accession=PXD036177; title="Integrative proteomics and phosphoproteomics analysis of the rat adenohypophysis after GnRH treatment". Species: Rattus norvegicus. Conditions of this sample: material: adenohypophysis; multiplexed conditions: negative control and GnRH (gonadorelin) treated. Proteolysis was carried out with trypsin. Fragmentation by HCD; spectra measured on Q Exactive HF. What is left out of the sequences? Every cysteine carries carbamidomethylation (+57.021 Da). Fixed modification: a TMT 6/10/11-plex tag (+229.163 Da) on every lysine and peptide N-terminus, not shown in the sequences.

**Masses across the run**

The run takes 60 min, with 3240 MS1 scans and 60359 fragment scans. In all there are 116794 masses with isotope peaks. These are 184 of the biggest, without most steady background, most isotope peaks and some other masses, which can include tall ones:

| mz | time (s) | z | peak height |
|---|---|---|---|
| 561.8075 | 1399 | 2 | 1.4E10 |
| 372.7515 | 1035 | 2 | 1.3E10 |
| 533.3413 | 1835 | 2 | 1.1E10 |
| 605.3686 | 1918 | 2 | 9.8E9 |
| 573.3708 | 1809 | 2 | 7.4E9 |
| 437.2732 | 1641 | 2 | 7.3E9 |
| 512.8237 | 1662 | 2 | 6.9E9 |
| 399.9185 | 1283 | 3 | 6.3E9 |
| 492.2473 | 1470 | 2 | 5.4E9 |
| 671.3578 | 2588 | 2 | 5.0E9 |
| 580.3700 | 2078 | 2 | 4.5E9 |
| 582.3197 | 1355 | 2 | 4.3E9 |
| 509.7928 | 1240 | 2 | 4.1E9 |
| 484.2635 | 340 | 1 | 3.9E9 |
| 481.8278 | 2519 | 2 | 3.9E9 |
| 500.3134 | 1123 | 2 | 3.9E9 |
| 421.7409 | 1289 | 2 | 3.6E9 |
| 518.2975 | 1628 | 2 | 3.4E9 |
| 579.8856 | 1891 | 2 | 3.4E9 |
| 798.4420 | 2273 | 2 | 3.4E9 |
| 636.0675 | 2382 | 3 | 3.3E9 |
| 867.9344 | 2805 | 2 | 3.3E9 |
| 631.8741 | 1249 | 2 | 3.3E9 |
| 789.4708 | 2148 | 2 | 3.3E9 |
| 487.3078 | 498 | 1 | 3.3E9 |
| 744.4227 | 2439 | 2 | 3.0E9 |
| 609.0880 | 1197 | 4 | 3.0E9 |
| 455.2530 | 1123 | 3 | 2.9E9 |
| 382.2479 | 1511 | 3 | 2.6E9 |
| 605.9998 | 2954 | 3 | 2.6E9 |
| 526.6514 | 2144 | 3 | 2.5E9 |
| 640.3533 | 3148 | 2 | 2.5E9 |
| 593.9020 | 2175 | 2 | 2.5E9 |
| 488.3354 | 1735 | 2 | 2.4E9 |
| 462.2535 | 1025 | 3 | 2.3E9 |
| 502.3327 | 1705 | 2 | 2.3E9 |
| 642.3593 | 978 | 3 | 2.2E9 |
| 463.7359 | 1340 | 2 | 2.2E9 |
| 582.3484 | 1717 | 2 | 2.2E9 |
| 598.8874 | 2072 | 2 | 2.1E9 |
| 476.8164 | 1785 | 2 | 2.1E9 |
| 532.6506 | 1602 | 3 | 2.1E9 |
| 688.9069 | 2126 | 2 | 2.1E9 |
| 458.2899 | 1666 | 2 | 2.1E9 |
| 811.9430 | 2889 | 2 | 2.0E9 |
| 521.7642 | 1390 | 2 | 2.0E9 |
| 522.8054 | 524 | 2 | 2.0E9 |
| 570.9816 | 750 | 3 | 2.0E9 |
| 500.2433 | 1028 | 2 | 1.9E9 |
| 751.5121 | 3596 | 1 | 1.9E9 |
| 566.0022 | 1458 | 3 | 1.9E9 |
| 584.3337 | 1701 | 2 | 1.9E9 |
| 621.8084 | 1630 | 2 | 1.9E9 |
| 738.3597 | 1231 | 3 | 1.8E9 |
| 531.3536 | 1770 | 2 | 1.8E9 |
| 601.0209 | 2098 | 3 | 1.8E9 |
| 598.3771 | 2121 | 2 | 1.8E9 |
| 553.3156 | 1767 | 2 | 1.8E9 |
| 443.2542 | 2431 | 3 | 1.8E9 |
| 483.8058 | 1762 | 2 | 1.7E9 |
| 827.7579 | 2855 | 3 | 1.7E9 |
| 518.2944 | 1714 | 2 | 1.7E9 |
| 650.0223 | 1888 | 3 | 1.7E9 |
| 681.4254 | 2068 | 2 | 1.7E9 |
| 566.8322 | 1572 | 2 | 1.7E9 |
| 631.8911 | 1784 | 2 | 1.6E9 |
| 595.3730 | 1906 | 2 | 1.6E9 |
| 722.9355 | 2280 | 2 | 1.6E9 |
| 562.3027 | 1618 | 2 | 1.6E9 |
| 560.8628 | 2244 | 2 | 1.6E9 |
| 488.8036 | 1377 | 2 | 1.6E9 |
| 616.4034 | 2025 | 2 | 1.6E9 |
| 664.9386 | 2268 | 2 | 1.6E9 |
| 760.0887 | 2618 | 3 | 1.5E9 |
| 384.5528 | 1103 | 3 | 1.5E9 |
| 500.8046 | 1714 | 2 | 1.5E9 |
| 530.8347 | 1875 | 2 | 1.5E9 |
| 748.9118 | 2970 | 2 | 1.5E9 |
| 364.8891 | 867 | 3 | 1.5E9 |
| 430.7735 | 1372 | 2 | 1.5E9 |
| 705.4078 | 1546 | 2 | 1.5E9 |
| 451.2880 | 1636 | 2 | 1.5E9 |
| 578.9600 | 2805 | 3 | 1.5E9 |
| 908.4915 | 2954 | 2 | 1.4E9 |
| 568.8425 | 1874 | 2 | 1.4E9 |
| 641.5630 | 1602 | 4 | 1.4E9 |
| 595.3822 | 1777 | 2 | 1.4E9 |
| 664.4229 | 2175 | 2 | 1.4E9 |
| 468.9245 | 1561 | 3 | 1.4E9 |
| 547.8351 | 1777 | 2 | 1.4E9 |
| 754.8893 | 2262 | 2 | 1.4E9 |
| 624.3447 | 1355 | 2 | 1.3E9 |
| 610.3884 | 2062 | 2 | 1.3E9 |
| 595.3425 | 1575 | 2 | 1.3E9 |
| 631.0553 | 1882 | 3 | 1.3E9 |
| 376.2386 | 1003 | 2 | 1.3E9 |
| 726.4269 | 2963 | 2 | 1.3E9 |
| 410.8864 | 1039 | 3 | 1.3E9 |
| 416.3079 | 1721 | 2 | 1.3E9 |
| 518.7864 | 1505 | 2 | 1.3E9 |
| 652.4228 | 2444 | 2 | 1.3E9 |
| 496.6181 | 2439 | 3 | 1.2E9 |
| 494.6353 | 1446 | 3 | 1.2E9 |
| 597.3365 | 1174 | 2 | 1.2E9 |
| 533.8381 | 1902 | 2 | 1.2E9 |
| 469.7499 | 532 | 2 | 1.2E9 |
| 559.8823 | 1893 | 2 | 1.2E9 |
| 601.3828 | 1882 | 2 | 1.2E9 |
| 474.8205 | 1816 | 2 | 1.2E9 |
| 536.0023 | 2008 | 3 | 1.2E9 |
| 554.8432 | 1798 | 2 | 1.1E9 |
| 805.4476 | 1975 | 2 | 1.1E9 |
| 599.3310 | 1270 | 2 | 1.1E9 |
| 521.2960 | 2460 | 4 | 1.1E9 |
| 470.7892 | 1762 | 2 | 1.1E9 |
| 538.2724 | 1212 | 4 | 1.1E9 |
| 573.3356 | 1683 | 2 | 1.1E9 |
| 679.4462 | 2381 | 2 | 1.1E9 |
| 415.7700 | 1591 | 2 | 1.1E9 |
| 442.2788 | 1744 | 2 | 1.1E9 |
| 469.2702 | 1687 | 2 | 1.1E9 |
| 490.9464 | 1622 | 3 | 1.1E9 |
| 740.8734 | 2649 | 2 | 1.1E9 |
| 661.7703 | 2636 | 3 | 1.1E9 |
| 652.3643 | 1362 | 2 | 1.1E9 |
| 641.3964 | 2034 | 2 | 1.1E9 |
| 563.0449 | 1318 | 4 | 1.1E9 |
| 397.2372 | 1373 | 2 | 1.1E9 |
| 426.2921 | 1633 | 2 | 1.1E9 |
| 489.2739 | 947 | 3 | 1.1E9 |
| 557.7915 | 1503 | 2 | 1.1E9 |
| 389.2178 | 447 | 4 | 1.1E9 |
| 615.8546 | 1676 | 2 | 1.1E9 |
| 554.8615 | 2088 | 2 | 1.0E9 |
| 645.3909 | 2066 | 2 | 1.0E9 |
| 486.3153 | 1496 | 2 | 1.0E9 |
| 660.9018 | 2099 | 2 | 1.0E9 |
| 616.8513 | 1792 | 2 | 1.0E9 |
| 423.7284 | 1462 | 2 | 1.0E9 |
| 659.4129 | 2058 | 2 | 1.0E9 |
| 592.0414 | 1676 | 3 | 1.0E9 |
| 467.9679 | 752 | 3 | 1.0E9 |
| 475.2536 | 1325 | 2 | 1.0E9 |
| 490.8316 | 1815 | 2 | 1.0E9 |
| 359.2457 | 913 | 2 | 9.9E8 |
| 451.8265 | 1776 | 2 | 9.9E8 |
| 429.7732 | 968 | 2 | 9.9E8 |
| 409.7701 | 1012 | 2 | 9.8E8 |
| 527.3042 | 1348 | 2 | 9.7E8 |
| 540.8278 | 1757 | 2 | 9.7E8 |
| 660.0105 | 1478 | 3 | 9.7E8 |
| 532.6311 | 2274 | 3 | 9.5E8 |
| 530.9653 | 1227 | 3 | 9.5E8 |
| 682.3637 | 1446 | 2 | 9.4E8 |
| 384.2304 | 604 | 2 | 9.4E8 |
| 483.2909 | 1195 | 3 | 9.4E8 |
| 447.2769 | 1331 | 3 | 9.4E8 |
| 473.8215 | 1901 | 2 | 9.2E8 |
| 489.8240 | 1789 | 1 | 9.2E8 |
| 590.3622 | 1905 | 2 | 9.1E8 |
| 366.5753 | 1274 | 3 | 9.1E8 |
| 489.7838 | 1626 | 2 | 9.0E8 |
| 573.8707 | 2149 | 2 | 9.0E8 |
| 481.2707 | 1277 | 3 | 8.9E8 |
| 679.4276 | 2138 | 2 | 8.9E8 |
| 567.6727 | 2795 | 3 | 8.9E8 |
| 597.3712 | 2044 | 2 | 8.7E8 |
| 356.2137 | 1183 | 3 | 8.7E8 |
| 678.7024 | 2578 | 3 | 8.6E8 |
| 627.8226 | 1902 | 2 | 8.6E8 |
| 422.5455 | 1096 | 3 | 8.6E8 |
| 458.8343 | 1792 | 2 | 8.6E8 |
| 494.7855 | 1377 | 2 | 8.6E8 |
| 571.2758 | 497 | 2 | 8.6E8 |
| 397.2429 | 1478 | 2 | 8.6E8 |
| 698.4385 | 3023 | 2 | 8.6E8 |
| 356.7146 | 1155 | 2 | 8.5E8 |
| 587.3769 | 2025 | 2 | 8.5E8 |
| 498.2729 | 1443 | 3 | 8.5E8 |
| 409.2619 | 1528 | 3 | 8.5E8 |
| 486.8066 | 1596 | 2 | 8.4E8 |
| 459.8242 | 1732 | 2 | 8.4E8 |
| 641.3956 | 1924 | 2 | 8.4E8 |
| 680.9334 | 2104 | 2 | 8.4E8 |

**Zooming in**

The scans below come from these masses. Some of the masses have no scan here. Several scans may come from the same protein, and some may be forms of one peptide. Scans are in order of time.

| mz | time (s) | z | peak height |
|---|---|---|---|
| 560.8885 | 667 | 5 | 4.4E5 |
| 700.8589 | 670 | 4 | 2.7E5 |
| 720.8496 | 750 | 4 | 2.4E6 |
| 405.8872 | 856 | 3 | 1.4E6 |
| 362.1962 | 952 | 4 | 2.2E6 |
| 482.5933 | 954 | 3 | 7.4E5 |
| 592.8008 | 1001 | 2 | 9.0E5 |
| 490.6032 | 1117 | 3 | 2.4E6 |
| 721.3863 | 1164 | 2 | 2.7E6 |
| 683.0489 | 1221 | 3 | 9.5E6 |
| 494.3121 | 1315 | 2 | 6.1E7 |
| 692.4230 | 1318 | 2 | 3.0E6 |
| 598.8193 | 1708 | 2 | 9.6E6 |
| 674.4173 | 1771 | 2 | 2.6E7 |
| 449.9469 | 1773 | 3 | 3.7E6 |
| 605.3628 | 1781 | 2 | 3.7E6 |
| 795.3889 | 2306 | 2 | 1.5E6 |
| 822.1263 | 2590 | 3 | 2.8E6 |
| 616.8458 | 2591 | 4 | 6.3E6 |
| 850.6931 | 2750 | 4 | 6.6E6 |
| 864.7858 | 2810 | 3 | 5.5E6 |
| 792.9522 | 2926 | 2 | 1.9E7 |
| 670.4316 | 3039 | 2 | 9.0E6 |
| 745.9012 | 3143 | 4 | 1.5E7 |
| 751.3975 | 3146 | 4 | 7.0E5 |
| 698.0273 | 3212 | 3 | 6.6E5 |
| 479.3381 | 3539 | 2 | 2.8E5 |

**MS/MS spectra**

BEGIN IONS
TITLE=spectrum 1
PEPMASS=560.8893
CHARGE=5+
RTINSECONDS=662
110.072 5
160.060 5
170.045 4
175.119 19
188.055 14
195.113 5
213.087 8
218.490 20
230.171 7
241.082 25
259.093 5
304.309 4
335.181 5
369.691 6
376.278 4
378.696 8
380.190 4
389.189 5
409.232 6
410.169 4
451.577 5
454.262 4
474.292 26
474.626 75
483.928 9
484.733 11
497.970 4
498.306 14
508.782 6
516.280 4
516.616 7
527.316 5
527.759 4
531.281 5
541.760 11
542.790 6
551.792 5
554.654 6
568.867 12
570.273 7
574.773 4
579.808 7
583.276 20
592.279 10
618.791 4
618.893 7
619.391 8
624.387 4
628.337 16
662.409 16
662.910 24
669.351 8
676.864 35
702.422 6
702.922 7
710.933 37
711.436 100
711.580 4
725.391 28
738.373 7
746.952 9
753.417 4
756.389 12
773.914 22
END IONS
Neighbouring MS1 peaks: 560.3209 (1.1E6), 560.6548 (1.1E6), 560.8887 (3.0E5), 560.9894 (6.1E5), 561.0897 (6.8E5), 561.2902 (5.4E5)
Best match: SHSGASPDNTAPPPPPPRPQPSHSR
Probability: 99%
From: RALBP1 associated Eps domain containing 1 (Reps1, A0ABK0LDV5)
Annotation: 175.119 is y1, 531.281 is y9(2+), 579.808 is y10(2+), 628.337 is y11(2+), 676.864 is y12(2+), 451.577 is y12(3+), 725.391 is y13(2+), 483.928 is y13(3+), 773.914 is y14(2+), 516.280 is y14(3+), 454.262 is b2, 669.351 is b5, 335.181 is b5(2+), 756.389 is b6, 378.696 is b6(2+), 484.733 is b8(2+), 541.760 is b9(2+), 592.279 is b10(2+), 738.373 is b6-H2O, 369.691 is b6-H2O(2+), 583.276 is b10-H2O(2+), 618.791 is b11-H2O(2+), 110.072 is imm H, 230.171 is cleaved tag, 516.616 is y14(3+) iso1

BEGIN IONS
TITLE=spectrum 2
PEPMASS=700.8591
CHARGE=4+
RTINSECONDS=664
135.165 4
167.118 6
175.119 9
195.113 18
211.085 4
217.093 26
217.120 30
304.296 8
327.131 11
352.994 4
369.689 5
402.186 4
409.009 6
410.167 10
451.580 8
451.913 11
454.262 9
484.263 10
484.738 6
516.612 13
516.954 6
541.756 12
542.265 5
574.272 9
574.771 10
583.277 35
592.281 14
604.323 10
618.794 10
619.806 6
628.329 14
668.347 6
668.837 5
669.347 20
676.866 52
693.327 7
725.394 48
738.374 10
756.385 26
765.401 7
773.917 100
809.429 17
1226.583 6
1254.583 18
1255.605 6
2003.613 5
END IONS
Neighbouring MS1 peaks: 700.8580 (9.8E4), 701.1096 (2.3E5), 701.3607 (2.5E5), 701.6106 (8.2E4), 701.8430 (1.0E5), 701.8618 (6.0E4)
Same neutral mass as scan 1, at another charge and at about the same time. Shared peaks include scan 1's b9(2+), b10(2+), y1, y11(2+), y12(2+), y12(3+), y13(2+) and y14(2+).
Best match: SHSGASPDNTAPPPPPPRPQPSHSR
Probability: 90%
From: RALBP1 associated Eps domain containing 1 (Reps1, A0ABK0LDV5)
Annotation: 175.119 is y1, 628.329 is y11(2+), 676.866 is y12(2+), 451.580 is y12(3+), 725.394 is y13(2+), 773.917 is y14(2+), 809.429 is y15(2+), 454.262 is b2, 669.347 is b5, 756.385 is b6, 484.738 is b8(2+), 541.756 is b9(2+), 592.281 is b10(2+), 1254.583 is b11, 668.347 is y12-NH3(2+), 765.401 is y14-NH3(2+), 738.374 is b6-H2O, 369.689 is b6-H2O(2+), 583.277 is b10-H2O(2+), 618.794 is b11-H2O(2+), 167.118 is internal PP-CO, 195.113 is internal PP, 327.131 is internal PDN, 451.913 is y12(3+) iso1

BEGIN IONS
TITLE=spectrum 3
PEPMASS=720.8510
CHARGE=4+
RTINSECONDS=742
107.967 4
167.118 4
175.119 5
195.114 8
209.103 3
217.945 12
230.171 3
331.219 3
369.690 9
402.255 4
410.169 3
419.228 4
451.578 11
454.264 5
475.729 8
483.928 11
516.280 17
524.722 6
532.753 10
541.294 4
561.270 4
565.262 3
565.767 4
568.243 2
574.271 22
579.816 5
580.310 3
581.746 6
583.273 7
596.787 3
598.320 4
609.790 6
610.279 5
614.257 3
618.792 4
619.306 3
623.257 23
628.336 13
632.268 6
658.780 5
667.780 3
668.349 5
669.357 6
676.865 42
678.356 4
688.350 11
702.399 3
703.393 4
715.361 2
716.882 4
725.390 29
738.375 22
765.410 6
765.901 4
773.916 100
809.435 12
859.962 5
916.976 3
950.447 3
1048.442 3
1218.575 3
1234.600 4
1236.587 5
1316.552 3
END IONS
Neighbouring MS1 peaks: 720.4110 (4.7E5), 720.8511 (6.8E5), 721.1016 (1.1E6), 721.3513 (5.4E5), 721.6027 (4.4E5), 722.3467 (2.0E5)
Compared with scan 1, this peptide measures about 79.96 Da heavier. Recurring here: scan 1's y10(2+), y11(2+), y12(2+), y12(3+), y13(2+), y13(3+), y14(2+) and y14(3+). Moved by the same mass, divided by the ion's charge: that scan's b8(2+) to 524.722, b9(2+) to 581.746, b10(2+) to 632.268.
Best match: SHSGAS(ph)PDNTAPPPPPPRPQPSHSR
Probability: 99%
From: RALBP1 associated Eps domain containing 1 (Reps1, A0ABK0LDV5)
Annotation: 175.119 is y1, 579.816 is y10(2+), 628.336 is y11(2+), 419.228 is y11(3+), 676.865 is y12(2+), 451.578 is y12(3+), 725.390 is y13(2+), 483.928 is y13(3+), 773.916 is y14(2+), 516.280 is y14(3+), 809.435 is y15(2+), 859.962 is y16(2+), 916.976 is y17(2+), 454.264 is b2, 541.294 is b3, 598.320 is b4, 669.357 is b5, 1048.442 is b8, 524.722 is b8(2+), 581.746 is b9(2+), 632.268 is b10(2+), 667.780 is b11(2+), 668.349 is y12-NH3(2+), 716.882 is y13-NH3(2+), 765.410 is y14-NH3(2+), 580.310 is b4-H2O, 738.375 is b6-H3PO4, 369.690 is b6-H3PO4(2+), 950.447 is b8-H3PO4, 475.729 is b8-H3PO4(2+), 532.753 is b9-H3PO4(2+), 583.273 is b10-H3PO4(2+), 623.257 is b10-H2O(2+), 1236.587 is b11-H3PO4, 1316.552 is b11-H2O, 618.792 is b11-H3PO4(2+), 658.780 is b11-H2O(2+), 167.118 is internal PP-CO, 195.114 is internal PP, 230.171 is cleaved tag

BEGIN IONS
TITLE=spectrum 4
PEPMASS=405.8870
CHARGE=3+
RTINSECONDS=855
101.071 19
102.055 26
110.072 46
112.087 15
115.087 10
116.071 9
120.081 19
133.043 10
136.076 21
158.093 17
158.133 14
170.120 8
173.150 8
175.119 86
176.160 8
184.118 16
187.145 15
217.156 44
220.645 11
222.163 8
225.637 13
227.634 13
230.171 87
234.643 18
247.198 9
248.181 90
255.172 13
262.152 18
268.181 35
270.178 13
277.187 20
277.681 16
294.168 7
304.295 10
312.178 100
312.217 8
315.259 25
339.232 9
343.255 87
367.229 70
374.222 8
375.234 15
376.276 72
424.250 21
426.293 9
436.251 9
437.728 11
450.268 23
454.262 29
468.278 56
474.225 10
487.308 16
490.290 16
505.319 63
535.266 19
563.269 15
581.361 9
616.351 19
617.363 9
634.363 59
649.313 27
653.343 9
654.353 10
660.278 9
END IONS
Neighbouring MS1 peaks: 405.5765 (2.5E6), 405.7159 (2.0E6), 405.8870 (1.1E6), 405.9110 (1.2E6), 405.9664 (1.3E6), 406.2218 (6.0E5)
Best match: HSLNCLSR
Probability: 95%
From: Glutathione S-transferase LANCL1 (Lancl1, Q9QX69)
Annotation: 175.119 is y1, 262.152 is y2, 375.234 is y3, 535.266 is y4, 649.313 is y5, 367.229 is b1, 184.118 is b1(2+), 454.262 is b2, 227.634 is b2(2+), 158.093 is y1-NH3, 436.251 is b2-H2O, 339.232 is a1, 110.072 is imm H, 112.087 is imm R-NH3, 133.043 is imm C(cam), 230.171 is cleaved tag

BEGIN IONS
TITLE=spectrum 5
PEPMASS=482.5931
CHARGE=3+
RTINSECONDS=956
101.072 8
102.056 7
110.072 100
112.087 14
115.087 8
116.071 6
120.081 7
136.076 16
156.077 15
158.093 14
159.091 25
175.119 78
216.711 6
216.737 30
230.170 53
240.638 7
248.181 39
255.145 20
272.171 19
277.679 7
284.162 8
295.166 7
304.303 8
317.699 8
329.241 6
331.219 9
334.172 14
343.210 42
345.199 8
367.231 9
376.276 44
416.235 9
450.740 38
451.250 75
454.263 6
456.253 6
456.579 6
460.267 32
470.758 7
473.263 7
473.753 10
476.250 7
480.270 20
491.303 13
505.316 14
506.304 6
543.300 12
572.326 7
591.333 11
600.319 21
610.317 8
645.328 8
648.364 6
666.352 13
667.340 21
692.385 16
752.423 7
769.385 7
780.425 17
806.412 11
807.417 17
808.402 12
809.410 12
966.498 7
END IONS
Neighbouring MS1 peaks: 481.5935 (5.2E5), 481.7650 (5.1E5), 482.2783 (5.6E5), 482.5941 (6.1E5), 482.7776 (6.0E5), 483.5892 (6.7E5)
Best match: HQDGLWHPAR
Probability: 99%
From: Zinc finger CCCH-type with G patch domain-containing protein (Zgpat, Q5PPF5)
Annotation: 175.119 is y1, 343.210 is y3, 480.270 is y4, 240.638 is y4(2+), 666.352 is y5, 476.250 is y8(2+), 367.231 is b1, 610.317 is b3, 667.340 is b4, 334.172 is b4(2+), 780.425 is b5, 966.498 is b6, 158.093 is y1-NH3, 101.072 is imm Q, 110.072 is imm H, 112.087 is imm R-NH3, 159.091 is imm W, 230.170 is cleaved tag

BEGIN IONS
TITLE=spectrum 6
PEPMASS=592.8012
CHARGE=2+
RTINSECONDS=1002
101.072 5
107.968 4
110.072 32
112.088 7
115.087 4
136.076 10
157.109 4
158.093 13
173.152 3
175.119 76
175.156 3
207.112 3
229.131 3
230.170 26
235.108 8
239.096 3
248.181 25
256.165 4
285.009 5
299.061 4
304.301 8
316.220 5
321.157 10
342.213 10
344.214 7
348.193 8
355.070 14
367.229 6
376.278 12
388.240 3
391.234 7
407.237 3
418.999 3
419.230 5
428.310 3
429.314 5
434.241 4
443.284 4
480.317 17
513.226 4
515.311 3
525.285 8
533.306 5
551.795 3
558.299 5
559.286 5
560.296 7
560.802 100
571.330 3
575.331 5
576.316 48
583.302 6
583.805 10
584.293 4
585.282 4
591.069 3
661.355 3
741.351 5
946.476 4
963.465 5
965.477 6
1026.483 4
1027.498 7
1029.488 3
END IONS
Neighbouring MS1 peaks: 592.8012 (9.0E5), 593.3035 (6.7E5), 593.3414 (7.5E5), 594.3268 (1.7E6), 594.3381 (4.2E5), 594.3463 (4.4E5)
Best match: no peptide assigned

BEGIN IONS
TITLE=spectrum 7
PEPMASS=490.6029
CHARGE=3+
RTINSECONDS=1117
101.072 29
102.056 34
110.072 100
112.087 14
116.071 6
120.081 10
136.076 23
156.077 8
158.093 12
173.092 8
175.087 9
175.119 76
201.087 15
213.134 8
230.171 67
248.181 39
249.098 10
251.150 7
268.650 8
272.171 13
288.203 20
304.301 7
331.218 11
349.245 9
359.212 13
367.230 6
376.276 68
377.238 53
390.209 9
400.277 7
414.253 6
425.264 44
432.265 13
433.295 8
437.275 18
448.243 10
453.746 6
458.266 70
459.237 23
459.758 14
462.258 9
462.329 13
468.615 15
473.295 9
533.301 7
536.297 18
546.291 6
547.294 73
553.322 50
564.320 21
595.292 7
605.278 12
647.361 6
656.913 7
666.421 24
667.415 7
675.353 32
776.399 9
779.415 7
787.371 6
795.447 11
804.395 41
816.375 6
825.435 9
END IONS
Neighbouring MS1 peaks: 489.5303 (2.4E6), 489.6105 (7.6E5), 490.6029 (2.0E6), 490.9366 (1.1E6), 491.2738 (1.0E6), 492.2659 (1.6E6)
Best match: TTDQELQHIR
Probability: 99%
From: Eukaryotic translation initiation factor 6 (Eif6, Q3KRD8)
Annotation: 175.119 is y1, 288.203 is y2, 425.264 is y3, 213.134 is y3(2+), 553.322 is y4, 795.447 is y6, 462.258 is y7(2+), 331.218 is b1, 432.265 is b2, 547.294 is b3, 675.353 is b4, 804.395 is b5, 158.093 is y1-NH3, 536.297 is y4-NH3, 268.650 is y4-NH3(2+), 453.746 is y7-NH3(2+), 414.253 is b2-H2O, 787.371 is b5-NH3, 647.361 is a4, 776.399 is a5, 251.150 is internal HI, 101.072 is imm Q, 102.056 is imm E, 110.072 is imm H, 112.087 is imm R-NH3, 230.171 is cleaved tag

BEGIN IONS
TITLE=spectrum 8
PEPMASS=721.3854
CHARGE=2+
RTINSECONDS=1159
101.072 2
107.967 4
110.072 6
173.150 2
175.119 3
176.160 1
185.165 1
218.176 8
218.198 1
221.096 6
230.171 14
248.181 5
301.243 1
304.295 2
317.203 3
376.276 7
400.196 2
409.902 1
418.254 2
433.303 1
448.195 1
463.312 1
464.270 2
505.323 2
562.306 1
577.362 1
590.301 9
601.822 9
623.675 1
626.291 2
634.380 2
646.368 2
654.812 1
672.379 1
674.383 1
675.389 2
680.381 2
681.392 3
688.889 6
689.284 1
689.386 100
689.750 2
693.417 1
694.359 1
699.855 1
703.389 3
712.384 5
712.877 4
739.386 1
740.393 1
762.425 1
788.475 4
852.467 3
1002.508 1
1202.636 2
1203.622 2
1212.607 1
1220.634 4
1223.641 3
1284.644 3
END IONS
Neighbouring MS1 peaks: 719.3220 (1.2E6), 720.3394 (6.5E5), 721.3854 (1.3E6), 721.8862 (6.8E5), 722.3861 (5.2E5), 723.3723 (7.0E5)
Best match: STGDISM(ox)EK
Probability: 90%
From: Serine/threonine-protein kinase N1 (Pkn1, Q63433)
Annotation: 376.276 is y1, 505.323 is y2, 739.386 is y4, 852.467 is y5, 317.203 is b1, 418.254 is b2, 590.301 is b4, 703.389 is b5, 788.475 is y5-CH4SO, 562.306 is a4, 675.389 is a5, 689.386 is prec-CH4SO(2+), 712.384 is prec-H2O(2+), 712.877 is prec-NH3(2+), 230.171 is cleaved tag

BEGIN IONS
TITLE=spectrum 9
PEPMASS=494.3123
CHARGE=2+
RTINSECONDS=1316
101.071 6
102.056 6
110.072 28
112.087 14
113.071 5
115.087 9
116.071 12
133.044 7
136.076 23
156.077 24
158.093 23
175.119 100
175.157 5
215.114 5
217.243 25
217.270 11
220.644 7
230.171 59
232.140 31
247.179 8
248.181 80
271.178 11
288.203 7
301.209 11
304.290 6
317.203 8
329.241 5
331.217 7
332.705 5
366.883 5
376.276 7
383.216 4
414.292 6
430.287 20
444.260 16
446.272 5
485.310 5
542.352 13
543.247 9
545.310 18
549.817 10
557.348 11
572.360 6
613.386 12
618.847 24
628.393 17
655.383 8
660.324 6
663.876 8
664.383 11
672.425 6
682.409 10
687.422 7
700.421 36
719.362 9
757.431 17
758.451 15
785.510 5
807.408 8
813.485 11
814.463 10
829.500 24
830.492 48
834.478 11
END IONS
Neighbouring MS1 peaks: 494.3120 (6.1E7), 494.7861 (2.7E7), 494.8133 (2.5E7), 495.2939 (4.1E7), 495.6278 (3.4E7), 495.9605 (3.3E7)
Best match: AIQASIR
Probability: 85%
Next best: ALQASLR, 10%
These differ only by I and L, which have the same mass.
From: RALBP1 associated Eps domain containing 1 (Reps1, A0ABK0LDV5)
Annotation, taking the likeliest candidate: 175.119 is y1, 288.203 is y2, 446.272 is y4, 687.422 is y6, 301.209 is b1, 414.292 is b2, 542.352 is b3, 613.386 is b4, 700.421 is b5, 158.093 is y1-NH3, 271.178 is y2-NH3, 682.409 is b5-H2O, 672.425 is a5, 485.310 is prec-H2O(2+), 101.071 is imm Q, 112.087 is imm R-NH3, 230.171 is cleaved tag

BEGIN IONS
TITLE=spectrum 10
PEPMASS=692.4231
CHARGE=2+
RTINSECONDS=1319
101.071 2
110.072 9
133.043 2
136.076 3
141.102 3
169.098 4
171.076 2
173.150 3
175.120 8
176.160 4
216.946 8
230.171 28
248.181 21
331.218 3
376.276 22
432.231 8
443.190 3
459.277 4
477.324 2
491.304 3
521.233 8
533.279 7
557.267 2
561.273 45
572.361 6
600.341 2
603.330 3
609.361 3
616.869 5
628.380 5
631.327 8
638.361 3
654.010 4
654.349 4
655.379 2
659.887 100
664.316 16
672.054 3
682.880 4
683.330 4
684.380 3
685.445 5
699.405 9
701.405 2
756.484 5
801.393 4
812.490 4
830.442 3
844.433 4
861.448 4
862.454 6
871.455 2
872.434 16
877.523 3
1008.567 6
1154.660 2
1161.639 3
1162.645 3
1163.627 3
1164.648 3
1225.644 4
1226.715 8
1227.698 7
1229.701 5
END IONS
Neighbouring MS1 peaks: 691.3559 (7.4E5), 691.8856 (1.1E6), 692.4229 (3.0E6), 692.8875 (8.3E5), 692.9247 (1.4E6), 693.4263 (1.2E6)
Best match: TQLIAHDK
Probability: 99%
From: DDB1- and CUL4-associated factor 7 (Dcaf7, A6HJZ8)
Annotation: 376.276 is y1, 491.304 is y2, 699.405 is y4, 812.490 is y5, 331.218 is b1, 459.277 is b2, 572.361 is b3, 685.445 is b4, 756.484 is b5, 1008.567 is b7, 101.071 is imm Q, 110.072 is imm H, 230.171 is cleaved tag

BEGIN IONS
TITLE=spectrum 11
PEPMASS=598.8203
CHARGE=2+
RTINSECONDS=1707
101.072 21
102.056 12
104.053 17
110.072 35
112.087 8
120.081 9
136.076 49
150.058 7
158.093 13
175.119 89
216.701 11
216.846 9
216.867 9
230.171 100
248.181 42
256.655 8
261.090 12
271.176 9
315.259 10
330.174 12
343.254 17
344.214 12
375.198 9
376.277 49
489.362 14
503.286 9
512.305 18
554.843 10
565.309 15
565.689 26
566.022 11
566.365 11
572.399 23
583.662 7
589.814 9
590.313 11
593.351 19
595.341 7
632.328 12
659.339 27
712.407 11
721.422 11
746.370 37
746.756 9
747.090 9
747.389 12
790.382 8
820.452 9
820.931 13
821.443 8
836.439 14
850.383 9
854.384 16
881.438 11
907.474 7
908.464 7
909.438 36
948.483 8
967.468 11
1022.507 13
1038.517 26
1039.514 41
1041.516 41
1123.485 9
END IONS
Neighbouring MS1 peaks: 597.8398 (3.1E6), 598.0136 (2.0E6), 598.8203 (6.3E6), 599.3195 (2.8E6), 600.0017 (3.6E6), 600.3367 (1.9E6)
Best match: LCENYIR
Probability: 99%
From: Protein unc-45 homolog A (Unc45a, Q32PZ3)
Annotation: 175.119 is y1, 565.309 is y4, 854.384 is y6, 343.254 is b1, 503.286 is b2, 632.328 is b3, 746.370 is b4, 909.438 is b5, 1022.507 is b6, 158.093 is y1-NH3, 271.176 is y2-NH3, 315.259 is a1, 881.438 is a5, 589.814 is prec-H2O(2+), 102.056 is imm E, 112.087 is imm R-NH3, 136.076 is imm Y, 230.171 is cleaved tag, 590.313 is prec-H2O(2+) iso1

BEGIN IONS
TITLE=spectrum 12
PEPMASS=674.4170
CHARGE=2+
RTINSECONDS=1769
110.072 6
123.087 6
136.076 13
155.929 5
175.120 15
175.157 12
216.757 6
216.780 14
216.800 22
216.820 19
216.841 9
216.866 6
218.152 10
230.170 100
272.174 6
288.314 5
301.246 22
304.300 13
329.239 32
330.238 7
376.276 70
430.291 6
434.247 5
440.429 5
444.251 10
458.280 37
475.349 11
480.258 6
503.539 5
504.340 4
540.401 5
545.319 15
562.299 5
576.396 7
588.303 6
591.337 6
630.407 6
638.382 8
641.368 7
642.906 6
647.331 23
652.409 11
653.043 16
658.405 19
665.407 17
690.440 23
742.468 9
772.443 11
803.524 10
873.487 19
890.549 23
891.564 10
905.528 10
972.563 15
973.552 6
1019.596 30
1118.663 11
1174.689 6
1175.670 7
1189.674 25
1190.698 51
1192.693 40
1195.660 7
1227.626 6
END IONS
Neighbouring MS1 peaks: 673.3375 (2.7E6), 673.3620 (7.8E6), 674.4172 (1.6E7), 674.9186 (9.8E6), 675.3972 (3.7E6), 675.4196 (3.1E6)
Best match: VESINTVK
Probability: 99%
From: RALBP1 associated Eps domain containing 1 (Reps1, A0ABK0LDV5)
Annotation: 376.276 is y1, 475.349 is y2, 576.396 is y3, 690.440 is y4, 803.524 is y5, 890.549 is y6, 1019.596 is y7, 329.239 is b1, 458.280 is b2, 545.319 is b3, 658.405 is b4, 772.443 is b5, 873.487 is b6, 972.563 is b7, 301.246 is a1, 430.291 is a2, 630.407 is a4, 665.407 is prec-H2O(2+), 230.170 is cleaved tag

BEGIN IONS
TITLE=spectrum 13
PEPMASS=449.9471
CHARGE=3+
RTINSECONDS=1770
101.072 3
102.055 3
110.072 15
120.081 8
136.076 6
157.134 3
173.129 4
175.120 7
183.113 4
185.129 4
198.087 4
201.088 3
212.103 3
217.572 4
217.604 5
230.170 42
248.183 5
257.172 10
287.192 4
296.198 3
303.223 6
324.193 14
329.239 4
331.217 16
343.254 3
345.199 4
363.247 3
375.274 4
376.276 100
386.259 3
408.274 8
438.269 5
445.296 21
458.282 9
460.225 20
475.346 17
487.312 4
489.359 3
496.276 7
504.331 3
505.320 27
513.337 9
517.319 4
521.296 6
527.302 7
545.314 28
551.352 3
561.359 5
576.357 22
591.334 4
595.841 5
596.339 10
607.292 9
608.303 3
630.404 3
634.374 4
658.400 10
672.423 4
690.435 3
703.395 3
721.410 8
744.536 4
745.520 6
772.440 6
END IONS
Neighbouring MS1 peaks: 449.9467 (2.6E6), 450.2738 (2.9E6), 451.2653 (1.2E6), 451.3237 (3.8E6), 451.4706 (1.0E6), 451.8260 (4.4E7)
Same neutral mass as scan 12, at another charge and at about the same time. Recurring here: that scan's b1, b2, b3, b4, b5, y1, y2 and y4.
Best match: VESINTVK
Probability: 99%
From: RALBP1 associated Eps domain containing 1 (Reps1, A0ABK0LDV5)
Annotation: 376.276 is y1, 475.346 is y2, 690.435 is y4, 329.239 is b1, 458.282 is b2, 545.314 is b3, 658.400 is b4, 772.440 is b5, 672.423 is y4-H2O, 527.302 is b3-H2O, 517.319 is a3, 630.404 is a4, 102.055 is imm E, 230.170 is cleaved tag

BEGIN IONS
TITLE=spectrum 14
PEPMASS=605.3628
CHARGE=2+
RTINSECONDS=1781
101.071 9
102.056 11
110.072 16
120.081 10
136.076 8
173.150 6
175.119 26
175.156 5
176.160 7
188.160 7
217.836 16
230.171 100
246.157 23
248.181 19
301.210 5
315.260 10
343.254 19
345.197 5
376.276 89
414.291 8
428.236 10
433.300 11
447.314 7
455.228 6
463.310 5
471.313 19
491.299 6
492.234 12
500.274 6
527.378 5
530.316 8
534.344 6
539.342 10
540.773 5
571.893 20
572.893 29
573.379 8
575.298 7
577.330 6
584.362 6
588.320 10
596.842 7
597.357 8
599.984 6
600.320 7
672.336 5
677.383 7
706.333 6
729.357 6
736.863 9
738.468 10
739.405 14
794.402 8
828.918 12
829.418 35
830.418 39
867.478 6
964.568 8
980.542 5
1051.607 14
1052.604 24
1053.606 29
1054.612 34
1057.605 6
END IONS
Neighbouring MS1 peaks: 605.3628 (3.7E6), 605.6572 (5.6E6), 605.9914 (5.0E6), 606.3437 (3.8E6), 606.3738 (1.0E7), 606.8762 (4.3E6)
Best match: LQPGLPEAR
Probability: 98%
From: Capping protein regulator and myosin 1 linker 1 (Carmil1, A0A8I6A2B1)
Annotation: 175.119 is y1, 246.157 is y2, 739.405 is y7, 343.254 is b1, 471.313 is b2, 738.468 is b5, 964.568 is b7, 455.228 is y4-NH3, 315.260 is a1, 101.071 is imm Q, 102.056 is imm E, 230.171 is cleaved tag

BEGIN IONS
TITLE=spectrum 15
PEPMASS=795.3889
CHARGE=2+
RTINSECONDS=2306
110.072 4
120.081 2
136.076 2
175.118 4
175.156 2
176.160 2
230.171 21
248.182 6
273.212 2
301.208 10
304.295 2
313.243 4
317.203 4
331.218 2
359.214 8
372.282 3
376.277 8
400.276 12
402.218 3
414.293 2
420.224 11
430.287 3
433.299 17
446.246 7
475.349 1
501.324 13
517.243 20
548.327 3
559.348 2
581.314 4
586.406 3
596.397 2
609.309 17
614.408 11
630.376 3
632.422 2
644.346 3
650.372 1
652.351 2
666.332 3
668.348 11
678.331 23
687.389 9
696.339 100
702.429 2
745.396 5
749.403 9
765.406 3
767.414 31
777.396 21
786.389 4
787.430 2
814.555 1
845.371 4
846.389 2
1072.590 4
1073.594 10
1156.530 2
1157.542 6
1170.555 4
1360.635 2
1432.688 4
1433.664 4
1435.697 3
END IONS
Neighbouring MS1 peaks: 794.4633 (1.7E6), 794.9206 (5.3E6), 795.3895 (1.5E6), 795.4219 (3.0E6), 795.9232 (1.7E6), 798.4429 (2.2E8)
Best match: SLAEN(deam)YFDSTGR
Probability: 99%
From: Glutathione S-transferase LANCL1 (Lancl1, Q9QX69)
Annotation: 175.118 is y1, 420.224 is y4, 845.371 is y7, 317.203 is b1, 430.287 is b2, 501.324 is b3, 745.396 is b5, 1170.555 is b8, 517.243 is y5-H2O, 786.389 is prec-H2O(2+), 120.081 is imm F, 136.076 is imm Y, 230.171 is cleaved tag

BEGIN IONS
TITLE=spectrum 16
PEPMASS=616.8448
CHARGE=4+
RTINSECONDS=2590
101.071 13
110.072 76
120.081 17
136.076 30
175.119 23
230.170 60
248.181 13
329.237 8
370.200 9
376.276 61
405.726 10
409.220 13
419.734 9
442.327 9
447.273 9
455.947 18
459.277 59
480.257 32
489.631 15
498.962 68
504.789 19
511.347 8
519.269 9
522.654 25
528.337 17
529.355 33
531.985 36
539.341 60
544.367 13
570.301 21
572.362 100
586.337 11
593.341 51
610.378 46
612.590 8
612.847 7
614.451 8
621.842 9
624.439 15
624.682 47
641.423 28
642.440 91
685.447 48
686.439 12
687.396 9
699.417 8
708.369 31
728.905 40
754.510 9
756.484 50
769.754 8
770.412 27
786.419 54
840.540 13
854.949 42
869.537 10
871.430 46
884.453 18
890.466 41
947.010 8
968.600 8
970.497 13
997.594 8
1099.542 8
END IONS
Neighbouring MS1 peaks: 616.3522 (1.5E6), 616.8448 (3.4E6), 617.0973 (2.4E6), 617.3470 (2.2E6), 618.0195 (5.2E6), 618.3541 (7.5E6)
Compared with scan 10, this peptide measures about 1080.52 Da heavier. Recurring here: that scan's b2, b3, b4 and b5.
Best match: TQLIAHDKEVYDIAFSR
Probability: 99%
From: DDB1- and CUL4-associated factor 7 (Dcaf7, A6HJZ8)
Annotation: 175.119 is y1, 409.220 is y3, 480.257 is y4, 593.341 is y5, 708.369 is y6, 871.430 is y7, 970.497 is y8, 1099.542 is y9, 728.905 is y10(2+), 786.419 is y11(2+), 854.949 is y12(2+), 570.301 is y12(3+), 890.466 is y13(2+), 947.010 is y14(2+), 459.277 is b2, 572.362 is b3, 685.447 is b4, 756.484 is b5, 447.273 is b6(2+), 504.789 is b7(2+), 455.947 is b8(3+), 498.962 is b9(3+), 531.985 is b10(3+), 586.337 is b11(3+), 624.682 is b12(3+), 544.367 is a3, 612.590 is prec-NH3(4+), 101.071 is imm Q, 110.072 is imm H, 120.081 is imm F, 136.076 is imm Y, 230.170 is cleaved tag

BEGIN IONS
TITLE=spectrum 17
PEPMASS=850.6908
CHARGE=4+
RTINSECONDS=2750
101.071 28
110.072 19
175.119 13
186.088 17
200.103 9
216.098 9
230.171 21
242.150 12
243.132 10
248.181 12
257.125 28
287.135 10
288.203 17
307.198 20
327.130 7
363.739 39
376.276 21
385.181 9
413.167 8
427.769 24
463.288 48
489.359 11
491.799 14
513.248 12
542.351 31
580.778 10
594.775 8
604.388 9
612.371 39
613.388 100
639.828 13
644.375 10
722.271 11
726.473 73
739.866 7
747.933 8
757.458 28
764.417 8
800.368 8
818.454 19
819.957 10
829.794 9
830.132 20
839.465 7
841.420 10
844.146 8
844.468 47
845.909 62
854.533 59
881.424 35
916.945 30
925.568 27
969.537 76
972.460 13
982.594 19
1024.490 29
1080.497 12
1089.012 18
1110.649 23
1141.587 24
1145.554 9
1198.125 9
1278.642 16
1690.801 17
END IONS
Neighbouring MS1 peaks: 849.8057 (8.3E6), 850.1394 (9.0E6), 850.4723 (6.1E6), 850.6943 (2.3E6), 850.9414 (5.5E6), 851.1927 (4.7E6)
Best match: ALQALQAGQLESQAAPDEAHGDPDLGAVELR
Probability: 99%
From: Serine/threonine-protein kinase N1 (Pkn1, Q63433)
Annotation: 175.119 is y1, 288.203 is y2, 644.375 is y6, 757.458 is y7, 969.537 is y9, 1141.587 is y11, 1278.642 is y12, 639.828 is y12(2+), 739.866 is y14(2+), 1690.801 is y16, 845.909 is y16(2+), 881.424 is y17(2+), 916.945 is y18(2+), 1024.490 is y20(2+), 1089.012 is y21(2+), 1145.554 is y22(2+), 542.351 is b3, 613.388 is b4, 726.473 is b5, 854.533 is b6, 925.568 is b7, 982.594 is b8, 1110.649 is b9, 972.460 is y19-NH3(2+), 1080.497 is y21-NH3(2+), 186.088 is internal GQ, 200.103 is internal QA, 216.098 is internal SQ, 242.150 is internal LQ, 243.132 is internal LE, 257.125 is internal QAG, 287.135 is internal SQA, 385.181 is internal QAGQ, 413.167 is internal APDE, 101.071 is imm Q, 110.072 is imm H, 230.171 is cleaved tag

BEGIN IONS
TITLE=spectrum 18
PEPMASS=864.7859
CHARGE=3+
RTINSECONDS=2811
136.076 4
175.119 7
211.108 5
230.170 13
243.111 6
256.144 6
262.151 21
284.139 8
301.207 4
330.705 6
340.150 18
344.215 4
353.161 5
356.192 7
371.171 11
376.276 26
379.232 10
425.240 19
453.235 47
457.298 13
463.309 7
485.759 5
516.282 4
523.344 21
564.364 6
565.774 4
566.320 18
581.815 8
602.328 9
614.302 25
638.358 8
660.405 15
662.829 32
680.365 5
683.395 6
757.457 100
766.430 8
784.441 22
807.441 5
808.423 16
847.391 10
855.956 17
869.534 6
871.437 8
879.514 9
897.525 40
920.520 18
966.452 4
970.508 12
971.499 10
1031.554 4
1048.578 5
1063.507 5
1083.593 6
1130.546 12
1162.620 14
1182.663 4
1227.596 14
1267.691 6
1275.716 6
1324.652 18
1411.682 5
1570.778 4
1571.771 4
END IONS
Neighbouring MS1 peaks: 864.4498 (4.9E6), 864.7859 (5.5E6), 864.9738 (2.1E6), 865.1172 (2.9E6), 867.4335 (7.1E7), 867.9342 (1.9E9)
Best match: NLPETIPWSPPPSVGASGTPDSR isolated at M+1
Probability: 99%
From: Serine/threonine-protein kinase N1 (Pkn1, Q63433)
Annotation: 175.119 is y1, 262.151 is y2, 847.391 is y9, 1130.546 is y12, 565.774 is y12(2+), 1227.596 is y13, 614.302 is y13(2+), 1324.652 is y14, 662.829 is y14(2+), 1411.682 is y15, 344.215 is b1, 457.298 is b2, 683.395 is b4, 784.441 is b5, 897.525 is b6, 1267.691 is b9, 766.430 is b5-H2O, 879.514 is b6-H2O, 869.534 is a6, 353.161 is internal PWS-H2O, 371.171 is internal PWS, 230.170 is cleaved tag

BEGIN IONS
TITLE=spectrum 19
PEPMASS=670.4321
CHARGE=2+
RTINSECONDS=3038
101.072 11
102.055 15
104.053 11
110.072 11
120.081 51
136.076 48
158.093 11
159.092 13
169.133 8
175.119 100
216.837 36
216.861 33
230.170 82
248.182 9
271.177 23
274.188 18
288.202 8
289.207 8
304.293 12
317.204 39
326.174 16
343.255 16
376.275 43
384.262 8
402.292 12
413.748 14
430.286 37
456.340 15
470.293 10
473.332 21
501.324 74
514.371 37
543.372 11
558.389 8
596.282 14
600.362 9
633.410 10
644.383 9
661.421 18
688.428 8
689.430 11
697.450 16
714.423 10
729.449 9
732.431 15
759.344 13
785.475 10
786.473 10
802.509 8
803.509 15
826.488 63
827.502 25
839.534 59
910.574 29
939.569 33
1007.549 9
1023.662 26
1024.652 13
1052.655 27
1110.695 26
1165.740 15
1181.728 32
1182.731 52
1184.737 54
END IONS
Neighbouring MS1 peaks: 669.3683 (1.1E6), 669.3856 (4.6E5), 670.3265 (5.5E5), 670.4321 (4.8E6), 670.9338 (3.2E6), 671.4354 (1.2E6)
Best match: SLAPVELLLR
Probability: 99%
From: Serine/threonine-protein kinase N1 (Pkn1, Q63433)
Annotation: 175.119 is y1, 288.202 is y2, 514.371 is y4, 839.534 is y7, 910.574 is y8, 1023.662 is y9, 317.204 is b1, 430.286 is b2, 501.324 is b3, 697.450 is b5, 826.488 is b6, 939.569 is b7, 1052.655 is b8, 1165.740 is b9, 158.093 is y1-NH3, 271.177 is y2-NH3, 384.262 is y3-NH3, 289.207 is a1, 402.292 is a2, 473.332 is a3, 661.421 is prec-H2O(2+), 326.174 is internal PVE, 102.055 is imm E, 230.170 is cleaved tag

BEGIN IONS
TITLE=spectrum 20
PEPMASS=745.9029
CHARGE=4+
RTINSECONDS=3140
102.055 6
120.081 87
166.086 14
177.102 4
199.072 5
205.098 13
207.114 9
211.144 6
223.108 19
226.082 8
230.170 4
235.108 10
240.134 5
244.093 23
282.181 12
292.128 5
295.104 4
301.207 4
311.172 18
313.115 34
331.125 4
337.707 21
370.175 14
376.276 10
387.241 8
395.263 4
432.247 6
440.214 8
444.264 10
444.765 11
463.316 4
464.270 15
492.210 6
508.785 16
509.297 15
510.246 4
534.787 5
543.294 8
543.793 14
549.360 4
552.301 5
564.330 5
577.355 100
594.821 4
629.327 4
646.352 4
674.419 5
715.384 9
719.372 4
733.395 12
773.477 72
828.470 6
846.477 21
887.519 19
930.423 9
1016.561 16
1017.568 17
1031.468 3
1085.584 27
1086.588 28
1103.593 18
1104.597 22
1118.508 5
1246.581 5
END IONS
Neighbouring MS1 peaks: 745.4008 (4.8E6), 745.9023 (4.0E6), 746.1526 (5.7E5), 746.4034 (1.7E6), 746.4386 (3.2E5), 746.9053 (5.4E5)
Best match: SSLESIPLALLPAAAAGASTGEDTAGAGPR
Probability: 90%
From: Exocyst complex component 8 (Exoc8, O54924)
Annotation: 629.327 is y7, 930.423 is y10, 1031.468 is y11, 1118.508 is y12, 1246.581 is y14, 646.352 is b4, 733.395 is b5, 846.477 is b6, 715.384 is b5-H2O, 828.470 is b6-H2O, 102.055 is imm E, 230.170 is cleaved tag

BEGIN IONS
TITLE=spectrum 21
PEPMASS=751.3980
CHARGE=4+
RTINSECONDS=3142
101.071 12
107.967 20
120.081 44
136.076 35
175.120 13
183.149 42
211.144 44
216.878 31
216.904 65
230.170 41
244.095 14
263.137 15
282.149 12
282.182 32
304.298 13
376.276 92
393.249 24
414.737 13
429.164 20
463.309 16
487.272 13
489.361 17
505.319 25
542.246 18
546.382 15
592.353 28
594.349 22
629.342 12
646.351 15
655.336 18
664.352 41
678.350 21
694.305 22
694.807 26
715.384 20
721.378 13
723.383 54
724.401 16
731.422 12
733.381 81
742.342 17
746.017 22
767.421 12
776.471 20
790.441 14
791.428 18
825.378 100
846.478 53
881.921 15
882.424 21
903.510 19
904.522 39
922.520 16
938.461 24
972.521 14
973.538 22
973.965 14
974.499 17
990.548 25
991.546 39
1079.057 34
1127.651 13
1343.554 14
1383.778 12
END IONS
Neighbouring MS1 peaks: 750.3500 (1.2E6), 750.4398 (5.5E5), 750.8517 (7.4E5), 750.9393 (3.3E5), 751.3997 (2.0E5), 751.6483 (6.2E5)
Best match: SSLESIPLALLPAAAAGASTGEDTAGAGPR + a sodium ion in place of a proton (+21.982 Da) (site open)
Probability: 40%
From: Exocyst complex component 8 (Exoc8, O54924), if the peptide is right
Annotation: 175.120 is y1, 629.342 is y7, 825.378 is y19(2+), 881.921 is y20(2+), 938.461 is y21(2+), 973.965 is y22(2+), 1079.057 is y24(2+), 646.351 is b4, 733.381 is b5, 846.478 is b6, 1127.651 is b9, 715.384 is b5-H2O, 282.182 is internal PLA, 230.170 is cleaved tag, 882.424 is y20(2+) iso1

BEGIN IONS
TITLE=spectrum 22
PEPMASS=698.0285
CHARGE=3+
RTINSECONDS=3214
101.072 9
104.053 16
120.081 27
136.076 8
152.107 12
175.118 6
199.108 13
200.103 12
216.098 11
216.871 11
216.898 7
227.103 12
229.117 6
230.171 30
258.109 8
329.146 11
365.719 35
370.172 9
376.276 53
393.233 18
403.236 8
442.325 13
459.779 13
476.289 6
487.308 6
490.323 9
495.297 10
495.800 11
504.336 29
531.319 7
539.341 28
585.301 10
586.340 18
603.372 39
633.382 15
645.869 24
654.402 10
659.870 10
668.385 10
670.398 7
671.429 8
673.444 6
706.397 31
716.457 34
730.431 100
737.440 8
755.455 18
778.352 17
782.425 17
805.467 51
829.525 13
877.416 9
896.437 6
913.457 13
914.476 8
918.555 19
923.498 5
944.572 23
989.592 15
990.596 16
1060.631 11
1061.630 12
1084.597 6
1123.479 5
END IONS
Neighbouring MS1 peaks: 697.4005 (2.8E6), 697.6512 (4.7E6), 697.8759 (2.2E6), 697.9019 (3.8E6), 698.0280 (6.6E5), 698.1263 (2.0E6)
Best match: VIPDTLTDMVNQMTER
Probability: 90%
From: Ceramide glucosyltransferase (Ugcg, Q9R0E0)
Annotation: 175.118 is y1, 778.352 is y6, 877.416 is y7, 1123.479 is y9, 442.325 is b2, 654.402 is b4, 755.455 is b5, 1084.597 is b8, 737.440 is b5-H2O, 101.072 is imm Q, 104.053 is imm M, 230.171 is cleaved tag

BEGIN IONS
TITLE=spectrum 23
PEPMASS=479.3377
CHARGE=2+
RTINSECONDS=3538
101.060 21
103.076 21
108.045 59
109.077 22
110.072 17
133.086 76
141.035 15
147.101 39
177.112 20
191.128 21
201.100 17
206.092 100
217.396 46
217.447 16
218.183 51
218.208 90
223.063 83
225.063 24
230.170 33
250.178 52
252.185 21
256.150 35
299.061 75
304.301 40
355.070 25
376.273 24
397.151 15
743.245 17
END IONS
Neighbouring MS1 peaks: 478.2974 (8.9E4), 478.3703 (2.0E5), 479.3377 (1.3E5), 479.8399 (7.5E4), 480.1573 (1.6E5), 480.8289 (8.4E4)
Best match: unassigned

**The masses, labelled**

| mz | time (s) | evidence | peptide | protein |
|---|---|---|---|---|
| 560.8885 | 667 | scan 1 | SHSGASPDNTAPPPPPPRPQPSHSR | Reps1 |
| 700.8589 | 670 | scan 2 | SHSGASPDNTAPPPPPPRPQPSHSR | Reps1 |
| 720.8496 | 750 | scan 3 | SHSGAS(ph)PDNTAPPPPPPRPQPSHSR | Reps1 |
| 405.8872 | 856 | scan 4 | HSLNCLSR | Lancl1 |
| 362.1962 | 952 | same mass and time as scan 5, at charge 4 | HQDGLWHPAR | Zgpat |
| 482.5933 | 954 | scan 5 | HQDGLWHPAR | Zgpat |
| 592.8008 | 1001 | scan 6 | unknown | - |
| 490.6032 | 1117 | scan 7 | TTDQELQHIR | Eif6 |
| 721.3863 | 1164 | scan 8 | STGDISM(ox)EK | Pkn1 |
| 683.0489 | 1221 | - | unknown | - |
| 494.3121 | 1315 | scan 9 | AIQASIR | Reps1 |
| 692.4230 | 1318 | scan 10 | TQLIAHDK | Dcaf7 |
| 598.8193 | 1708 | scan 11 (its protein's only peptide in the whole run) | LCENYIR | Unc45a (rests on one peptide) |
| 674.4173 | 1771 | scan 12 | VESINTVK | Reps1 |
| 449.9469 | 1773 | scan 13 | VESINTVK | Reps1 |
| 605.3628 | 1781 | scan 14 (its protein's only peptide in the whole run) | LQPGLPEAR | Carmil1 (rests on one peptide) |
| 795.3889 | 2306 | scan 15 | SLAEN(deam)YFDSTGR | Lancl1 |
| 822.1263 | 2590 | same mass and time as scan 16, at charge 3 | TQLIAHDKEVYDIAFSR | Dcaf7 |
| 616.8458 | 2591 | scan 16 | TQLIAHDKEVYDIAFSR | Dcaf7 |
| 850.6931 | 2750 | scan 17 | ALQALQAGQLESQAAPDEAHGDPDLGAVELR | Pkn1 |
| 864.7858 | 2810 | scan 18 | NLPETIPWSPPPSVGASGTPDSR isolated at M+1 | Pkn1 |
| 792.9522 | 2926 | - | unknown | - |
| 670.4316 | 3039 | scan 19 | SLAPVELLLR | Pkn1 |
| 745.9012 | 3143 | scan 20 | SSLESIPLALLPAAAAGASTGEDTAGAGPR | Exoc8 |
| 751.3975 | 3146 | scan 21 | SSLESIPLALLPAAAAGASTGEDTAGAGPR + a sodium ion in place of a proton (+21.982 Da) (site open) (only a guess) | Exoc8, if the peptide is right |
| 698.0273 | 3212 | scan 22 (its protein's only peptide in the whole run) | VIPDTLTDMVNQMTER | Ugcg (rests on one peptide) |
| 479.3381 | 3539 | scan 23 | unknown | - |

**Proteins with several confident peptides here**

- Scans 1, 2, 3, 9, 12 and 13: 3 peptides of RALBP1 associated Eps domain containing 1 (Reps1, A0ABK0LDV5). These scans cover residues 87-94, 535-559 and 747-753 of its 796 residues.
- Scans 4 and 15: 2 peptides of Glutathione S-transferase LANCL1 (Lancl1, Q9QX69). These scans cover residues 16-27 and 94-101 of its 399 residues.
- Scans 8, 17, 18 and 19: 4 peptides of Serine/threonine-protein kinase N1 (Pkn1, Q63433). These scans cover residues 69-78, 187-217, 338-360 and 547-555 of its 946 residues.
- Scans 10 and 16: 2 peptides of DDB1- and CUL4-associated factor 7 (Dcaf7, A6HJZ8). These scans cover residues 168-184 of its 342 residues.